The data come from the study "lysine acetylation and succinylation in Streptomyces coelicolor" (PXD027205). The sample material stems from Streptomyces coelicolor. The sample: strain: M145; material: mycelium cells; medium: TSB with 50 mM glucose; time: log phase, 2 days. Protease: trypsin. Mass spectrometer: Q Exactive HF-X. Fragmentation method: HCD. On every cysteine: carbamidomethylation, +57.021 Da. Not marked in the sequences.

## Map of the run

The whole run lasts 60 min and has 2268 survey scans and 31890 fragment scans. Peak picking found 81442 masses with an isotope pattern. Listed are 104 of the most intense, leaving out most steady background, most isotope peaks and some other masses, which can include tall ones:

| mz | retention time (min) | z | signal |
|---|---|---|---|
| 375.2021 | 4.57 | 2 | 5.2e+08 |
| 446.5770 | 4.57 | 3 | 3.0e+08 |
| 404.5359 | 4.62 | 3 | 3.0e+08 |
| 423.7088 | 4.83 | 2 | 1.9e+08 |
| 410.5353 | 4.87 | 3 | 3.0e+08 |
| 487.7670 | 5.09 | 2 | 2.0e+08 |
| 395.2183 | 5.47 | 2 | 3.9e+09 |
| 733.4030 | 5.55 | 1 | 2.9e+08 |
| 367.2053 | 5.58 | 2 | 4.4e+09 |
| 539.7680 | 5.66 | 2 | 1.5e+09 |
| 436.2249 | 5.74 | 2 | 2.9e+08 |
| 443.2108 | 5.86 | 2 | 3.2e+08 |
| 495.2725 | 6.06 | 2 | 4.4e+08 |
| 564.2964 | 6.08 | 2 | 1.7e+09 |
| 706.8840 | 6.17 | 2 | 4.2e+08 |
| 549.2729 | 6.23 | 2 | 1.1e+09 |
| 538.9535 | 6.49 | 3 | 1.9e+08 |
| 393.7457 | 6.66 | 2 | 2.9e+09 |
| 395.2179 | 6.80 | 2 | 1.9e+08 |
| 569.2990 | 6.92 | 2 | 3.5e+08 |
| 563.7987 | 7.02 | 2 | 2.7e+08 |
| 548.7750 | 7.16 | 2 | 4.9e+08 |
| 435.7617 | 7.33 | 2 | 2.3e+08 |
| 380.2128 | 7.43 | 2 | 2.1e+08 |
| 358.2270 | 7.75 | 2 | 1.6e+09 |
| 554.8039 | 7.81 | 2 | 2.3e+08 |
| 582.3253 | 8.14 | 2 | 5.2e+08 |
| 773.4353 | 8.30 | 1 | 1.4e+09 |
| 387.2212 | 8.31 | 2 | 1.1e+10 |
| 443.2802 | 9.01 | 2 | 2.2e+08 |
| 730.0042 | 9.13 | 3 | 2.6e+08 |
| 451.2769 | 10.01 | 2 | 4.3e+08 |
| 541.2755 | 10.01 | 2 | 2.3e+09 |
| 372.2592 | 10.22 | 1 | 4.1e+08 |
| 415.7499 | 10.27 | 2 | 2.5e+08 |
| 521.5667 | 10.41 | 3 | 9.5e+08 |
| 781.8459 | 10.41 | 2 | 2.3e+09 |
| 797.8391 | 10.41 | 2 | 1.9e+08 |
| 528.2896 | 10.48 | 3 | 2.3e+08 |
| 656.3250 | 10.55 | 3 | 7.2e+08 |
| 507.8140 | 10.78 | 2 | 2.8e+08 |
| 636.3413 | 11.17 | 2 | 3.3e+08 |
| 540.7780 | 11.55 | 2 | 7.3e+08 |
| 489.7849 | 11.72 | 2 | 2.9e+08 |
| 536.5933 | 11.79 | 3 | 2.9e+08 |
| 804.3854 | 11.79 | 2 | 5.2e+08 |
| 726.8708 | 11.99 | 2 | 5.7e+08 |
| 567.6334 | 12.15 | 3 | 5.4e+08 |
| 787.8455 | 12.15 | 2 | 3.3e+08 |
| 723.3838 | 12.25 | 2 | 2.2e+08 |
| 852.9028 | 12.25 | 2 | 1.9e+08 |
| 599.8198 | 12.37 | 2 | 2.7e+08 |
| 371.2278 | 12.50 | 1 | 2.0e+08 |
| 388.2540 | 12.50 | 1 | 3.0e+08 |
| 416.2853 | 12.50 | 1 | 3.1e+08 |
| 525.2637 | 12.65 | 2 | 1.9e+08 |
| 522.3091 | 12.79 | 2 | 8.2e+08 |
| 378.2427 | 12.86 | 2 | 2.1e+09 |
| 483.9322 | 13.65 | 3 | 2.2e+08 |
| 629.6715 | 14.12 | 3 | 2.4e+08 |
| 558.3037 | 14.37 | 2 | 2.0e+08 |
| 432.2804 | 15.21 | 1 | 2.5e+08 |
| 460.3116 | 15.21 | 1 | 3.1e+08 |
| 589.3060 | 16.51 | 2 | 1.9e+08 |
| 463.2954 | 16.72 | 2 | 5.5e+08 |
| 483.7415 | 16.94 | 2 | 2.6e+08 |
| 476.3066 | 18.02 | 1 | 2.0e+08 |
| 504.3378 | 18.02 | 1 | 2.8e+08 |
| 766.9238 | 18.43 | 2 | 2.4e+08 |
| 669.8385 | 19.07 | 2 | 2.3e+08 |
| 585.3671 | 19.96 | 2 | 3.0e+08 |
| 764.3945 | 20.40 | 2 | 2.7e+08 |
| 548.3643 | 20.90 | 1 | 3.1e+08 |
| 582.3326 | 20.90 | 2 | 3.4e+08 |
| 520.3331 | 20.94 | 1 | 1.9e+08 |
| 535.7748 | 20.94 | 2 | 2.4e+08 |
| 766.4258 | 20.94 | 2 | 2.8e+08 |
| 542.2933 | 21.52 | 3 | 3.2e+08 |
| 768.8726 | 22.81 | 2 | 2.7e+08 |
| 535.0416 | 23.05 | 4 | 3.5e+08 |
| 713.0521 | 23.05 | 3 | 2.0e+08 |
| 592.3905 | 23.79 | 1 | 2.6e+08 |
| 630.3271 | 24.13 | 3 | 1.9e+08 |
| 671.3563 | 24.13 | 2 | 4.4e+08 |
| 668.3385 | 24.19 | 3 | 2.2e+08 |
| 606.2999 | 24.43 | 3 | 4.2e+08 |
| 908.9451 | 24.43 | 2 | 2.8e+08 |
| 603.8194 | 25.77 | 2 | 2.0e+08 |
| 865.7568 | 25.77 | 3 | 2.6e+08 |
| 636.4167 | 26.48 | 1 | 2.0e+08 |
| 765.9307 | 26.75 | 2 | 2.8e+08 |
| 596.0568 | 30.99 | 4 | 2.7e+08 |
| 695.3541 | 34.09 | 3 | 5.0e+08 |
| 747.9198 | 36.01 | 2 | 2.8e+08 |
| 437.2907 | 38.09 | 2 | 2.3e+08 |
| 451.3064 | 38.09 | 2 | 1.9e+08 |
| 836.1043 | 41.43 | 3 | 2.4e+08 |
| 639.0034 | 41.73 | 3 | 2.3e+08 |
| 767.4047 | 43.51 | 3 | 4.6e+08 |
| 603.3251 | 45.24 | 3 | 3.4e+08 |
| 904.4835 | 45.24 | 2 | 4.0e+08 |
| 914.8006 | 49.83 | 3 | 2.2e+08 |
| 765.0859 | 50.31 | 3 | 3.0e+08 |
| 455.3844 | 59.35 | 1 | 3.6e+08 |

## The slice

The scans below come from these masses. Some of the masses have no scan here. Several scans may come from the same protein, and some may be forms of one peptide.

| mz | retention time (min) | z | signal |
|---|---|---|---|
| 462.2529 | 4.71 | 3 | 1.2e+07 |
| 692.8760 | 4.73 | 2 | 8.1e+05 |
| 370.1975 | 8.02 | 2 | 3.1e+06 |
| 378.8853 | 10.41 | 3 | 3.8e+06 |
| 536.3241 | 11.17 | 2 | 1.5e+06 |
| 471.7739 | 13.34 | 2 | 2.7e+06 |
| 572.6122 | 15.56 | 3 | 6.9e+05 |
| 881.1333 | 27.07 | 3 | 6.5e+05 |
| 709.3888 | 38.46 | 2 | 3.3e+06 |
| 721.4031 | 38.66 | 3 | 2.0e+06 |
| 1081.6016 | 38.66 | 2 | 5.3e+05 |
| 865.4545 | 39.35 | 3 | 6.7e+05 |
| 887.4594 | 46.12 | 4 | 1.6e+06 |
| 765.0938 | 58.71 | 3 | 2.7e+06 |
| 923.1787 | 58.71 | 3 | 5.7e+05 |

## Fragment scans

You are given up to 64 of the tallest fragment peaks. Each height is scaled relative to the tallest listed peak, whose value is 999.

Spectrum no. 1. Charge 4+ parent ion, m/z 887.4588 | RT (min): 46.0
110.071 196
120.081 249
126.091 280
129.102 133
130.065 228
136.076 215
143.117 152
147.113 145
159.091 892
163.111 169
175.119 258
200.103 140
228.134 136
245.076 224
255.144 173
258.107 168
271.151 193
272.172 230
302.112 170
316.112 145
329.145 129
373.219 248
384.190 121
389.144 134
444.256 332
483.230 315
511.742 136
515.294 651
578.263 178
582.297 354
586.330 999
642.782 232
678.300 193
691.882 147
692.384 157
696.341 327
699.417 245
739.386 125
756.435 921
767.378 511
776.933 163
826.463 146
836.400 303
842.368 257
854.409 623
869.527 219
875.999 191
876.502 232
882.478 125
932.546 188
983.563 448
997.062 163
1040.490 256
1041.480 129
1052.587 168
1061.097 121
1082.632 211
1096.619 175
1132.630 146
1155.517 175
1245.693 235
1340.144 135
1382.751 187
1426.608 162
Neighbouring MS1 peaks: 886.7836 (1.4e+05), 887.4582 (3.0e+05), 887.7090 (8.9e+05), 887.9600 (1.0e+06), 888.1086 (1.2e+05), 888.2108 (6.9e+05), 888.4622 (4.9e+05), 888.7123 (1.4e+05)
Top hit: RNPDVNASWDEAAQEIVVK[+42.0106]HYVNLGIAAATPR
Probability correct: 0.99
Source protein: Dihydrolipoamide acetyltransferase component of pyruvate dehydrogenase complex (bkdC1, Q9XA62)
Marked peaks:
  110.071 imm. H
  126.091 imm. K(ac)-NH3
  136.076 imm. Y
  143.117 imm. K(ac)
  159.091 imm. W
  175.119 y1
  200.103 internal AQ
  228.134 internal NL
  245.076 internal DE
  255.144 y2-NH3
  258.107 internal QE
  271.151 b2
  272.172 y2
  302.112 internal WD
  316.112 internal DEA
  329.145 internal DVN
  373.219 y3
  384.190 b7 2+
  389.144 internal SWD
  444.256 y4
  483.230 b4
  511.742 b9-H2O 2+
  515.294 y5
  578.263 b10 2+
  582.297 b5
  586.330 y6
  642.782 b11 2+
  678.300 b12 2+
  691.882 y13 2+
  692.384 y13 2+ M+1
  696.341 b6
  699.417 y7
  739.386 a7
  756.435 y8
  767.378 b7
  776.933 y14 2+
  826.463 y15 2+
  836.400 b8-H2O
  842.368 b15 2+
  854.409 b8
  869.527 y9
  875.999 y16 2+
  876.502 y16 2+ M+1
  932.546 y17 2+
  983.563 y10
  997.062 y18 2+
  1040.490 b9
  1052.587 y19-NH3 2+
  1061.097 y19 2+
  1082.632 y11
  1096.619 y20 2+
  1155.517 b10
  1245.693 y12
  1382.751 y13

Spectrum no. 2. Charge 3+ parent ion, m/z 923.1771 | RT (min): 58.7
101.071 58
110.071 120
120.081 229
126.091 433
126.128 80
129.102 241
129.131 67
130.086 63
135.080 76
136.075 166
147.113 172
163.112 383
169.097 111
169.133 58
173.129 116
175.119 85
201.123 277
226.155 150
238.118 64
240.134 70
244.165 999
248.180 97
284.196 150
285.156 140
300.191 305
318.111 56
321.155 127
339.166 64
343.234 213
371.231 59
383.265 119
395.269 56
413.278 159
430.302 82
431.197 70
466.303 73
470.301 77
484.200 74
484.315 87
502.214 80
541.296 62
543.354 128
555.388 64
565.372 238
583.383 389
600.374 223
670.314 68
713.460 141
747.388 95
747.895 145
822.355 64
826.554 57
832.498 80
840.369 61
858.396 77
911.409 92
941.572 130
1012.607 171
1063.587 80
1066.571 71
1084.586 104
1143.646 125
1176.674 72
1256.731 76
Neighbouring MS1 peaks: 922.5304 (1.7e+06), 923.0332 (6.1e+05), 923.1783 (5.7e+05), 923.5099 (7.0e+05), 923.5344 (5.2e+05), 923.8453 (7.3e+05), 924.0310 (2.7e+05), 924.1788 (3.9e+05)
Top hit: TVVLK[+42.0106]PSDTTPASTALMADIIGSIVPK
Probability correct: 0.99
Source protein: Aldehyde dehydrogenase (SCO5657, O86742)
Marked peaks:
  126.091 imm. K(ac)-NH3
  129.102 y1-H2O
  130.086 y1-NH3
  147.113 y1
  169.097 internal PA
  173.129 a2
  201.123 b2
  226.155 y2-H2O
  244.165 y2
  284.196 internal LK[+42.0106]
  300.191 b3
  318.111 internal MAD
  343.234 y3
  371.231 internal IIGS
  383.265 internal VLK[+42.0106]
  395.269 b4-H2O
  413.278 b4
  431.197 internal LMAD
  502.214 internal PSDTT
  541.296 internal PASTAL
  543.354 y5
  555.388 a5
  565.372 b5-H2O
  583.383 b5
  600.374 y6
  713.460 y7
  747.388 b15-H2O 2+
  747.895 b15-NH3 2+
  826.554 y8
  941.572 y9
  1012.607 y10
  1066.571 b10-H2O
  1084.586 b10
  1143.646 y11
  1256.731 y12

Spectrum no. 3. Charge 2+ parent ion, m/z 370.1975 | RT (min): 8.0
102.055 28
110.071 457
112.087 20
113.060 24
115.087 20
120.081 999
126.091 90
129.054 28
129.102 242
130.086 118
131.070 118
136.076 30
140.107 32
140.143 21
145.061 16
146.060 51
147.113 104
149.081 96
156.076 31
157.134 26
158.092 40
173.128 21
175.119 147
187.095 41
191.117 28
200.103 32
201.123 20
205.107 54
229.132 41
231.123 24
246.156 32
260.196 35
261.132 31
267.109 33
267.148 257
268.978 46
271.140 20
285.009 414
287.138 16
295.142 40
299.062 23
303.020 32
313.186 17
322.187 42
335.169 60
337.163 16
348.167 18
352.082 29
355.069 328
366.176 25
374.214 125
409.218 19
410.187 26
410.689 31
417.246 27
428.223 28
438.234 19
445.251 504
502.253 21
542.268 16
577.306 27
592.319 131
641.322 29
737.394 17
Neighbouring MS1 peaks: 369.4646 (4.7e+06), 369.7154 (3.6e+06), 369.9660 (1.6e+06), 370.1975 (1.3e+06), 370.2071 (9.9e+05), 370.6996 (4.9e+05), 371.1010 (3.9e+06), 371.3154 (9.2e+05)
Top hit: FFAGAAR
Probability correct: 0.80
Source protein: Aldehyde dehydrogenase (SCO5657, O86742), if the peptide is right
Marked peaks:
  112.087 imm. R-NH3
  120.081 imm. F
  158.092 y1-NH3
  175.119 y1
  200.103 internal AGA
  229.132 y2-NH3
  246.156 y2
  267.148 a2
  271.140 internal AGAA
  295.142 b2
  348.167 b3-H2O
  366.176 b3
  374.214 y4
  428.223 y5-NH3
  445.251 y5
  592.319 y6

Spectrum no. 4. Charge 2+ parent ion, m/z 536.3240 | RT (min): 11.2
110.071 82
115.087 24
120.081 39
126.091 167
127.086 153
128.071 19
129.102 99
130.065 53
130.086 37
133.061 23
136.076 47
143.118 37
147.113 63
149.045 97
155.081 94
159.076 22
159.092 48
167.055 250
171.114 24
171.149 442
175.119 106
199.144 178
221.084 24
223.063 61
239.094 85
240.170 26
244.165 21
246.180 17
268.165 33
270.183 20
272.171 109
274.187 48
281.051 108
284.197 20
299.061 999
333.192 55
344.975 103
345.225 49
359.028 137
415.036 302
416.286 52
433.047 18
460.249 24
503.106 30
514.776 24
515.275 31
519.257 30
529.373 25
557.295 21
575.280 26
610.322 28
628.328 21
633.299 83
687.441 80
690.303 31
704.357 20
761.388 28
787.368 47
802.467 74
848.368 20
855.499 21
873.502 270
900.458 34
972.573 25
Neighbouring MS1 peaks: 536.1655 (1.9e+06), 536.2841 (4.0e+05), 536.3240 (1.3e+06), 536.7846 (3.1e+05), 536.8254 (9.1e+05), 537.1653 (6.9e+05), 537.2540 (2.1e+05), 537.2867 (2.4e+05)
Top hit: VVADGTLK[+42.0106]VK
Probability correct: 0.99
Source protein: 4-hydroxyphenylpyruvate dioxygenase (hpd, Q9S2F4)
Marked peaks:
  126.091 imm. K(ac)-NH3
  129.102 y1-H2O
  130.086 y1-NH3
  143.118 imm. K(ac)
  147.113 y1
  171.149 a2
  199.144 b2
  246.180 y2
  270.183 b3
  416.286 y3
  529.373 y4
  687.441 y6
  802.467 y7
  855.499 y8-H2O
  873.502 y8
  972.573 y9

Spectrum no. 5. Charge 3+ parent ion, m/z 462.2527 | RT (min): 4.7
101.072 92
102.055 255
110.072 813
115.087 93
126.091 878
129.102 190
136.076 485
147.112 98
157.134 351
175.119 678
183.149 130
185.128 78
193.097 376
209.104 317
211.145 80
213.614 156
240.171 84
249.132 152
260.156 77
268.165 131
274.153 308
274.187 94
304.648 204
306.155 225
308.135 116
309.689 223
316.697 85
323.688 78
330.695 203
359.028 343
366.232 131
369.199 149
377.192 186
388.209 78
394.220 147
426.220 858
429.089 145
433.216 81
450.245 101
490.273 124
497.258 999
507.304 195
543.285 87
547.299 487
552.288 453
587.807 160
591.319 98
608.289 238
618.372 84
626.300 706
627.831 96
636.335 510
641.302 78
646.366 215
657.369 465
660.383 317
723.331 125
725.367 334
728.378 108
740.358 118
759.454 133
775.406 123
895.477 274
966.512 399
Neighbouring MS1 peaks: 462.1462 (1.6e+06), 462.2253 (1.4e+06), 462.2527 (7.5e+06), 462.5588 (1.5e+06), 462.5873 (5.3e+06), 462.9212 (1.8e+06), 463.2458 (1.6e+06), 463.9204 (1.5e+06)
Top hit: LPAHAK[+42.0106]VEAGGHR
Probability correct: 0.99
Source protein: Aldehyde dehydrogenase (SCO5657, O86742)
Marked peaks:
  102.055 imm. E
  110.072 imm. H
  126.091 imm. K(ac)-NH3
  175.119 y1
  183.149 a2
  209.104 internal AH
  211.145 b2
  213.614 y4 2+
  249.132 y5 2+
  304.648 y6-H2O 2+
  306.155 internal PAH
  330.695 b6 2+
  369.199 y3
  377.192 internal PAHA
  426.220 y4
  450.245 internal AHAK[+42.0106]
  490.273 b5
  497.258 y5
  543.285 y10-H2O 2+
  547.299 internal PAHAK[+42.0106]
  552.288 y10 2+
  587.807 y11 2+
  608.289 y6-H2O
  626.300 y6
  636.335 y12 2+
  646.366 internal PAHAK[+42.0106]V
  660.383 b6
  725.367 y7
  759.454 b7
  895.477 y8
  966.512 y9

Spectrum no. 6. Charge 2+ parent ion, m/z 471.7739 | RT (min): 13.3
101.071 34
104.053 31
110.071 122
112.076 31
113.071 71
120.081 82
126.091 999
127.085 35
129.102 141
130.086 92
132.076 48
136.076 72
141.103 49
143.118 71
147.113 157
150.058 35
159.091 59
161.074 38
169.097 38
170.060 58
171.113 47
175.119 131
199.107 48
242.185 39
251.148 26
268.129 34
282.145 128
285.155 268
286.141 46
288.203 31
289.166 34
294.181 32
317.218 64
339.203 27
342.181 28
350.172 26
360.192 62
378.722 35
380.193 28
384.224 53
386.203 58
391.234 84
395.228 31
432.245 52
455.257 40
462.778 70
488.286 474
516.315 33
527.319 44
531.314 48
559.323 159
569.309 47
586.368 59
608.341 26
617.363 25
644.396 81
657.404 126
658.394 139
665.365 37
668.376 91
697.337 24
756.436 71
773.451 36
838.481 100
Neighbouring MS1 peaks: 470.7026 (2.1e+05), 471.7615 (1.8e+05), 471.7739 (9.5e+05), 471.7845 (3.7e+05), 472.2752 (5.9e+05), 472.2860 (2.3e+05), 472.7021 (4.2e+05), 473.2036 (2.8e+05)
Top hit: NK[+42.0106]VAPPFK
Probability correct: 0.99
Source protein: Protein RecA (recA, O50487)
Marked peaks:
  120.081 imm. F
  126.091 imm. K(ac)-NH3
  129.102 y1-H2O
  130.086 y1-NH3
  143.118 imm. K(ac)
  147.113 y1
  268.129 b2-NH3
  285.155 b2
  294.181 y2
  342.181 internal PPF
  384.224 b3
  391.234 y3
  455.257 b4
  488.286 y4
  559.323 y5
  658.394 y6

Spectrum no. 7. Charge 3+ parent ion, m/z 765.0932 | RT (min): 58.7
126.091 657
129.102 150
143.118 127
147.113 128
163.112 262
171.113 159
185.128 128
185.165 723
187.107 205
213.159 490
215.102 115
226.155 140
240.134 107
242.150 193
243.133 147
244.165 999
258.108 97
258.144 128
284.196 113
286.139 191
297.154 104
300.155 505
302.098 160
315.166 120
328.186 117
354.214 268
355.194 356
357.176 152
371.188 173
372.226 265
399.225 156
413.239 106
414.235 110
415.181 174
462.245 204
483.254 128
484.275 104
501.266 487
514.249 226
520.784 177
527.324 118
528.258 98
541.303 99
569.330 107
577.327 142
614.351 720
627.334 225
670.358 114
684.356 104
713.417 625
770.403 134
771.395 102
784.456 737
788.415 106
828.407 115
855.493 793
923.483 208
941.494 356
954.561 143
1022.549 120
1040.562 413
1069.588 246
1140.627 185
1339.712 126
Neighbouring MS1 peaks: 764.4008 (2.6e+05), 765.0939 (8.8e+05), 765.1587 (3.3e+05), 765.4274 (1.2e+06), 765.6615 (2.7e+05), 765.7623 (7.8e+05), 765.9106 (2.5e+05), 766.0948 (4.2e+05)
Top hit: LVDGELGSK[+42.0106]VLADVAAVLEQPK
Probability correct: 0.99
Source protein: Dihydrolipoamide acetyltransferase component of pyruvate dehydrogenase complex (bkdC1, Q9XA62)
Marked peaks:
  126.091 imm. K(ac)-NH3
  129.102 y1-H2O
  143.118 imm. K(ac)
  147.113 y1
  171.113 internal LG
  185.128 internal LA
  185.165 a2
  187.107 internal VD-CO
  213.159 b2
  215.102 internal VD
  226.155 y2-H2O
  240.134 internal SK[+42.0106]-H2O
  242.150 internal VAA
  243.133 internal EL
  244.165 y2
  258.108 internal EQ
  258.144 internal SK[+42.0106]
  284.196 internal VLA
  286.139 internal ADV
  297.154 internal GSK[+42.0106]-H2O
  300.155 internal GEL
  302.098 internal DGE
  315.166 internal GSK[+42.0106]
  328.186 b3
  354.214 y3-H2O
  355.194 y3-NH3
  357.176 internal GELG
  372.226 y3
  399.225 internal VLAD
  413.239 internal AVLE
  414.235 internal GSK[+42.0106]V
  415.181 internal DGEL
  462.245 b9-H2O 2+
  483.254 y4-H2O
  501.266 y4
  514.249 b5
  520.784 b10 2+
  577.327 b11 2+
  614.351 y5
  627.334 b6
  670.358 b13 2+
  684.356 b7
  713.417 y6
  771.395 b8
  784.456 y7
  855.493 y8
  923.483 b9-H2O
  941.494 b9
  954.561 y9
  1022.549 b10-H2O
  1040.562 b10
  1069.588 y10
  1140.627 y11
  1339.712 b13

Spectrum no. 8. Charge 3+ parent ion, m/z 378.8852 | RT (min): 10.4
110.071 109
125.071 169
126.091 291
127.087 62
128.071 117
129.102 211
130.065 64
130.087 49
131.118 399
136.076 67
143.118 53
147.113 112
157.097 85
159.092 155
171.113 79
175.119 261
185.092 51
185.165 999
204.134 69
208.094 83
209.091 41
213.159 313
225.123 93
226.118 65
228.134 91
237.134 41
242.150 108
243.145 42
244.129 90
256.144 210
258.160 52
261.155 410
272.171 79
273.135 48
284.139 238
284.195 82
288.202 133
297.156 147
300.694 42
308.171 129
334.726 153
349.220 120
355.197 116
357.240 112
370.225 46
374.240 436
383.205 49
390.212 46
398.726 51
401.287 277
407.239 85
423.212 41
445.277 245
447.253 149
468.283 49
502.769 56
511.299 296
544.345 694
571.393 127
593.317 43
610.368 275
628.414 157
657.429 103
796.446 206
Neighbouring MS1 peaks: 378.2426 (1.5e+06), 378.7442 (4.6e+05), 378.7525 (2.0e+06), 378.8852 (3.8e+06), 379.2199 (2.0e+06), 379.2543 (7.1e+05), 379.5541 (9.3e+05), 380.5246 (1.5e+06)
Top hit: LQPWVHK[+42.0106]GK
Probability correct: 0.99
Source protein: Dihydrolipoamide acetyltransferase component of pyruvate dehydrogenase complex (bkdC1, Q9XA62)
Marked peaks:
  110.071 imm. H
  126.091 imm. K(ac)-NH3
  129.102 y1-H2O
  130.087 y1-NH3
  143.118 imm. K(ac)
  147.113 y1
  159.092 imm. W
  204.134 y2
  225.123 b2-NH3
  242.150 b2
  374.240 y3
  383.205 internal PWV
  390.212 y6-NH3 2+
  398.726 y6 2+
  407.239 internal VHK[+42.0106]
  423.212 internal WVH
  447.253 y7 2+
  502.769 y8-NH3 2+
  511.299 y4
  593.317 internal WVHK[+42.0106]
  610.368 y5
  796.446 y6

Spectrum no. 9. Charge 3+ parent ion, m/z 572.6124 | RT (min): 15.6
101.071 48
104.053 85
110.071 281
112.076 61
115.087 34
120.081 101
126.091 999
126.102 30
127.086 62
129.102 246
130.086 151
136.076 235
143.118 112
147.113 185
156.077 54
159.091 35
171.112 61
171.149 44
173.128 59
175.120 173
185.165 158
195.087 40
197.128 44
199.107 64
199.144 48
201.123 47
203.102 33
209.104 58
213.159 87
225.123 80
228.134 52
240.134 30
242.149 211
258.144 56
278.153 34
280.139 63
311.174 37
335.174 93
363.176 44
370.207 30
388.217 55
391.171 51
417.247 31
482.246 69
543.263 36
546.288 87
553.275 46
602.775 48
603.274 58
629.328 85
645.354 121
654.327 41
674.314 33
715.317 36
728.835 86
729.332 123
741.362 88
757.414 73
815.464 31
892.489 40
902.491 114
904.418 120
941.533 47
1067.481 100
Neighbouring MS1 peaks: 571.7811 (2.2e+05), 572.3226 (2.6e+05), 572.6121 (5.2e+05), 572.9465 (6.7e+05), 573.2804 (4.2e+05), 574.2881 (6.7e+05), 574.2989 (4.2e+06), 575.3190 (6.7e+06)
Top hit: AK[+42.0106]QAAHYYSTAFGMK
Probability correct: 0.99
Source protein: 4-hydroxyphenylpyruvate dioxygenase (hpd, Q9S2F4)
Marked peaks:
  101.071 imm. Q
  104.053 imm. M
  110.071 imm. H
  120.081 imm. F
  126.091 imm. K(ac)-NH3
  129.102 y1-H2O
  130.086 y1-NH3
  136.076 imm. Y
  143.118 imm. K(ac)
  147.113 y1
  225.123 b2-NH3
  242.149 b2
  278.153 y2
  280.139 internal AAH
  335.174 y3
  370.207 b3
  482.246 y4
  553.275 y5
  602.775 y10 2+
  603.274 y10 2+ M+1
  654.327 y6
  728.835 y13-H2O 2+
  729.332 y13-NH3 2+
  741.362 y7
  904.418 y8
  1067.481 y9

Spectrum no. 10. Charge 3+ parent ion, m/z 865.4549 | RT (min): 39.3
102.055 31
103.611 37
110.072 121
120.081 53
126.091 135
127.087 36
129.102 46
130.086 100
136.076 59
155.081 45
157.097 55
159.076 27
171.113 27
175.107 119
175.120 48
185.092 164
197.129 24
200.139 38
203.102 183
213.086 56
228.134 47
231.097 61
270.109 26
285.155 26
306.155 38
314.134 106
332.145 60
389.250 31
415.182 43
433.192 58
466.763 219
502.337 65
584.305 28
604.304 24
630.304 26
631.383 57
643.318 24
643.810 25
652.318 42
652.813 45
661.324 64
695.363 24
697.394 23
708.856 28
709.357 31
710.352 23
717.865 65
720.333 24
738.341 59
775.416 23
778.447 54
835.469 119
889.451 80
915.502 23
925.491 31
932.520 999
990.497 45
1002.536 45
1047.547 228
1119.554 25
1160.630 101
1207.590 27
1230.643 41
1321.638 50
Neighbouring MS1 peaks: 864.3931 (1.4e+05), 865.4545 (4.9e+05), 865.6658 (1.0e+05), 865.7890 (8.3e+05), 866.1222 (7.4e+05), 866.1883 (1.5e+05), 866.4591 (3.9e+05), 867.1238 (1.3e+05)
Top hit: unidentified

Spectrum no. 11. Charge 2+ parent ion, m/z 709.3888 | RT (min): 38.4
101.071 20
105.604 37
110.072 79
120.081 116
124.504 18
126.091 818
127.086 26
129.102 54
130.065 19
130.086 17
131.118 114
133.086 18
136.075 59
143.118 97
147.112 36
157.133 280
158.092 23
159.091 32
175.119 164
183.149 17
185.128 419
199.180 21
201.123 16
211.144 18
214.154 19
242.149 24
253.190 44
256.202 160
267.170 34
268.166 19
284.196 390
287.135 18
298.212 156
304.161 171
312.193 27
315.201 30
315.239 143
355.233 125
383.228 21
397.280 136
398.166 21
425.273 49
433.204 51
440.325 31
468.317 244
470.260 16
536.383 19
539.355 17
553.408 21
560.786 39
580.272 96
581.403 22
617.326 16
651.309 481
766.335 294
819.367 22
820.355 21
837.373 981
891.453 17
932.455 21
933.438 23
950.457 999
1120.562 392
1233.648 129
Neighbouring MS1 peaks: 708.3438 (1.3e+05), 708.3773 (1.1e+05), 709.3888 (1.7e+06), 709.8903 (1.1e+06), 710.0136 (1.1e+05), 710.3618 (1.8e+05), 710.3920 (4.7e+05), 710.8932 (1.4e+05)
Top hit: ALLK[+42.0106]IADAFEER
Probability correct: 0.99
Source protein: Aldehyde dehydrogenase (SCO5657, O86742)
Marked peaks:
  120.081 imm. F
  126.091 imm. K(ac)-NH3
  143.118 imm. K(ac)
  157.133 a2
  158.092 y1-NH3
  175.119 y1
  185.128 b2
  256.202 internal LK[+42.0106]-CO
  284.196 internal LK[+42.0106]
  287.135 y2-NH3
  298.212 b3
  304.161 y2
  355.233 internal K[+42.0106]IA
  397.280 internal LLK[+42.0106]
  433.204 y3
  440.325 a4
  468.317 b4
  470.260 internal K[+42.0106]IAD
  553.408 a5
  560.786 y9 2+
  580.272 y4
  581.403 b5
  617.326 y10 2+
  651.309 y5
  766.335 y6
  819.367 y7-H2O
  837.373 y7
  932.455 y8-H2O
  933.438 y8-NH3
  950.457 y8
  1120.562 y9
  1233.648 y10

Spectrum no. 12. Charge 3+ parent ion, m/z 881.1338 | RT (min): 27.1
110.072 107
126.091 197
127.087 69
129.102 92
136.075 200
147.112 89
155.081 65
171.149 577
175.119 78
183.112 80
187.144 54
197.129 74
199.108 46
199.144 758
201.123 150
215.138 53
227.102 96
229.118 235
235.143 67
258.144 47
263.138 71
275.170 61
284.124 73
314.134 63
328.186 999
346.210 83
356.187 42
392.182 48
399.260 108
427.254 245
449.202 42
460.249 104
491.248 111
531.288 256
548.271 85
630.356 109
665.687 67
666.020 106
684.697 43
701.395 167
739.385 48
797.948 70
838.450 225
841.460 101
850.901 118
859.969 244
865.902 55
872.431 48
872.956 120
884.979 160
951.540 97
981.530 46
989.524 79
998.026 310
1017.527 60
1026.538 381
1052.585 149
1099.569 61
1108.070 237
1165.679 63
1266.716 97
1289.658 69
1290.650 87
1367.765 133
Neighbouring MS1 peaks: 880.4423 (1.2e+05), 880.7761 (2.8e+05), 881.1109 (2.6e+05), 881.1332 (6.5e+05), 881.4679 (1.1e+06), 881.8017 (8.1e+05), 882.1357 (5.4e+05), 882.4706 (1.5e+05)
Top hit: VVEVYGPESSGK[+42.0106]TTLTLHAVANAQK
Probability correct: 0.99
Source protein: Protein RecA (recA, O50487)
Marked peaks:
  110.072 imm. H
  126.091 imm. K(ac)-NH3
  127.087 internal GP-CO
  129.102 y1-H2O
  136.075 imm. Y
  147.112 y1
  155.081 internal GP
  171.149 a2
  187.144 internal TL-CO
  197.129 internal TL-H2O
  199.108 internal PE-CO
  199.144 b2
  201.123 internal VE-CO
  215.138 internal TL
  227.102 internal PE
  229.118 internal VE
  235.143 internal VY-CO
  258.144 y2-NH3
  263.138 internal VY
  275.170 y2
  284.124 internal GPE
  314.134 internal PES
  328.186 b3
  346.210 y3
  392.182 internal EVY
  399.260 a4
  427.254 b4
  449.202 internal EVYG
  460.249 y4
  491.248 internal VEVY
  531.288 y5
  630.356 y6
  701.395 y7
  797.948 y15 2+
  838.450 y8
  841.460 y16 2+
  884.979 y17 2+
  951.540 y9
  998.026 y19 2+
  1017.527 y20-H2O 2+
  1026.538 y20 2+
  1052.585 y10
  1108.070 y21 2+
  1266.716 y12
  1367.765 y13

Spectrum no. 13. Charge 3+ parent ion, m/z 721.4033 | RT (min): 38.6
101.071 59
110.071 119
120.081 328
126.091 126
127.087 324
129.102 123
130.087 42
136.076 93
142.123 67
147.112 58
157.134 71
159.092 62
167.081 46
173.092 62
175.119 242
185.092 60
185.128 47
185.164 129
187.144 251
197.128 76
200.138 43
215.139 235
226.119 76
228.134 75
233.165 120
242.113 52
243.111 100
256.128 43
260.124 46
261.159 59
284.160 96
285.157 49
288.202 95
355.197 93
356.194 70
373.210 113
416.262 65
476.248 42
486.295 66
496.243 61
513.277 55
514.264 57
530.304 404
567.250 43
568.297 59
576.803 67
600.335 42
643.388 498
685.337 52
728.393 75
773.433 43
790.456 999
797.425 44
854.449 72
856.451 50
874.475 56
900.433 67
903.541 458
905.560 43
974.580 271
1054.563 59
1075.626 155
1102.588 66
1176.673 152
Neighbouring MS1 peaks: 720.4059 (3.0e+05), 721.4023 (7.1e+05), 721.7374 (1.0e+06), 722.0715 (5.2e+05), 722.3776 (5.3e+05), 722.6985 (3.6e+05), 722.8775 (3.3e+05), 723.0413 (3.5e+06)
Top hit: ITSALNQSK[+42.0106]TTAIFINQLR with an M+1 precursor
Probability correct: 0.99
Source protein: Protein RecA (recA, O50487)
Marked peaks:
  101.071 imm. Q
  120.081 imm. F
  126.091 imm. K(ac)-NH3
  157.134 internal AL-CO
  173.092 internal TA
  175.119 y1
  185.128 internal AL
  187.144 a2
  197.128 b2-H2O
  200.138 internal LN-CO
  215.139 b2
  228.134 internal LN
  233.165 internal IF-CO
  242.113 internal TSA-H2O
  260.124 internal TSA
  261.159 internal IF
  284.160 b3-H2O
  288.202 y2
  355.197 b4-H2O
  356.194 internal LNQ
  373.210 b4
  416.262 y3
  486.295 b5
  513.277 y4-NH3
  530.304 y4
  600.335 b6
  643.388 y5
  728.393 b7
  773.433 y6-NH3
  790.456 y6
  903.541 y7
  974.580 y8
  1075.626 y9
  1176.673 y10

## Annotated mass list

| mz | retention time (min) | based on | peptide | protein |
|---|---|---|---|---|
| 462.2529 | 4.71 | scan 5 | LPAHAK[+42.0106]VEAGGHR | Aldehyde dehydrogenase (O86742) |
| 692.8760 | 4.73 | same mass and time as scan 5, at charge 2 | LPAHAK[+42.0106]VEAGGHR | Aldehyde dehydrogenase (O86742) |
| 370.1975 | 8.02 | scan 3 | FFAGAAR (uncertain) | Aldehyde dehydrogenase (O86742), if the peptide is right |
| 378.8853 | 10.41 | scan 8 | LQPWVHK[+42.0106]GK | bkdC1 |
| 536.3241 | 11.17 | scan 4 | VVADGTLK[+42.0106]VK | hpd |
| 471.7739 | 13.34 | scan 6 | NK[+42.0106]VAPPFK | recA |
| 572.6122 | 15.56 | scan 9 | AK[+42.0106]QAAHYYSTAFGMK | hpd |
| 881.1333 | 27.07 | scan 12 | VVEVYGPESSGK[+42.0106]TTLTLHAVANAQK | recA |
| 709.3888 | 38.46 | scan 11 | ALLK[+42.0106]IADAFEER | Aldehyde dehydrogenase (O86742) |
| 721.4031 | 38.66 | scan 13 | ITSALNQSK[+42.0106]TTAIFINQLR with an M+1 precursor | recA |
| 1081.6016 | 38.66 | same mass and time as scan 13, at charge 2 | ITSALNQSK[+42.0106]TTAIFINQLR with an M+1 precursor | recA |
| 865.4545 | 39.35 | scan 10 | unknown | - |
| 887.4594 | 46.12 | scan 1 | RNPDVNASWDEAAQEIVVK[+42.0106]HYVNLGIAAATPR | bkdC1 |
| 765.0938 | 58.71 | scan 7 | LVDGELGSK[+42.0106]VLADVAAVLEQPK | bkdC1 |
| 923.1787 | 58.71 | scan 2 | TVVLK[+42.0106]PSDTTPASTALMADIIGSIVPK | Aldehyde dehydrogenase (O86742) |

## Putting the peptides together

- Scans 1, 7 and 8: 3 peptides of Dihydrolipoamide acetyltransferase component of pyruvate dehydrogenase complex (bkdC1, Q9XA62). These scans cover residues 310-341, 417-425 and 442-463 of its 469 residues.
- Scans 2, 5 and 11: 3 peptides of Aldehyde dehydrogenase (SCO5657, O86742). These scans cover residues 72-83, 174-200 and 343-355 of its 479 residues. Scan 3 may belong here too.
- Scans 4 and 9: 2 peptides of 4-hydroxyphenylpyruvate dioxygenase (hpd, Q9S2F4). These scans cover residues 33-47 and 232-241 of its 381 residues.
- Scans 6, 12 and 13: 3 peptides of Protein RecA (recA, O50487). These scans cover residues 61-85, 178-196 and 249-256 of its 374 residues.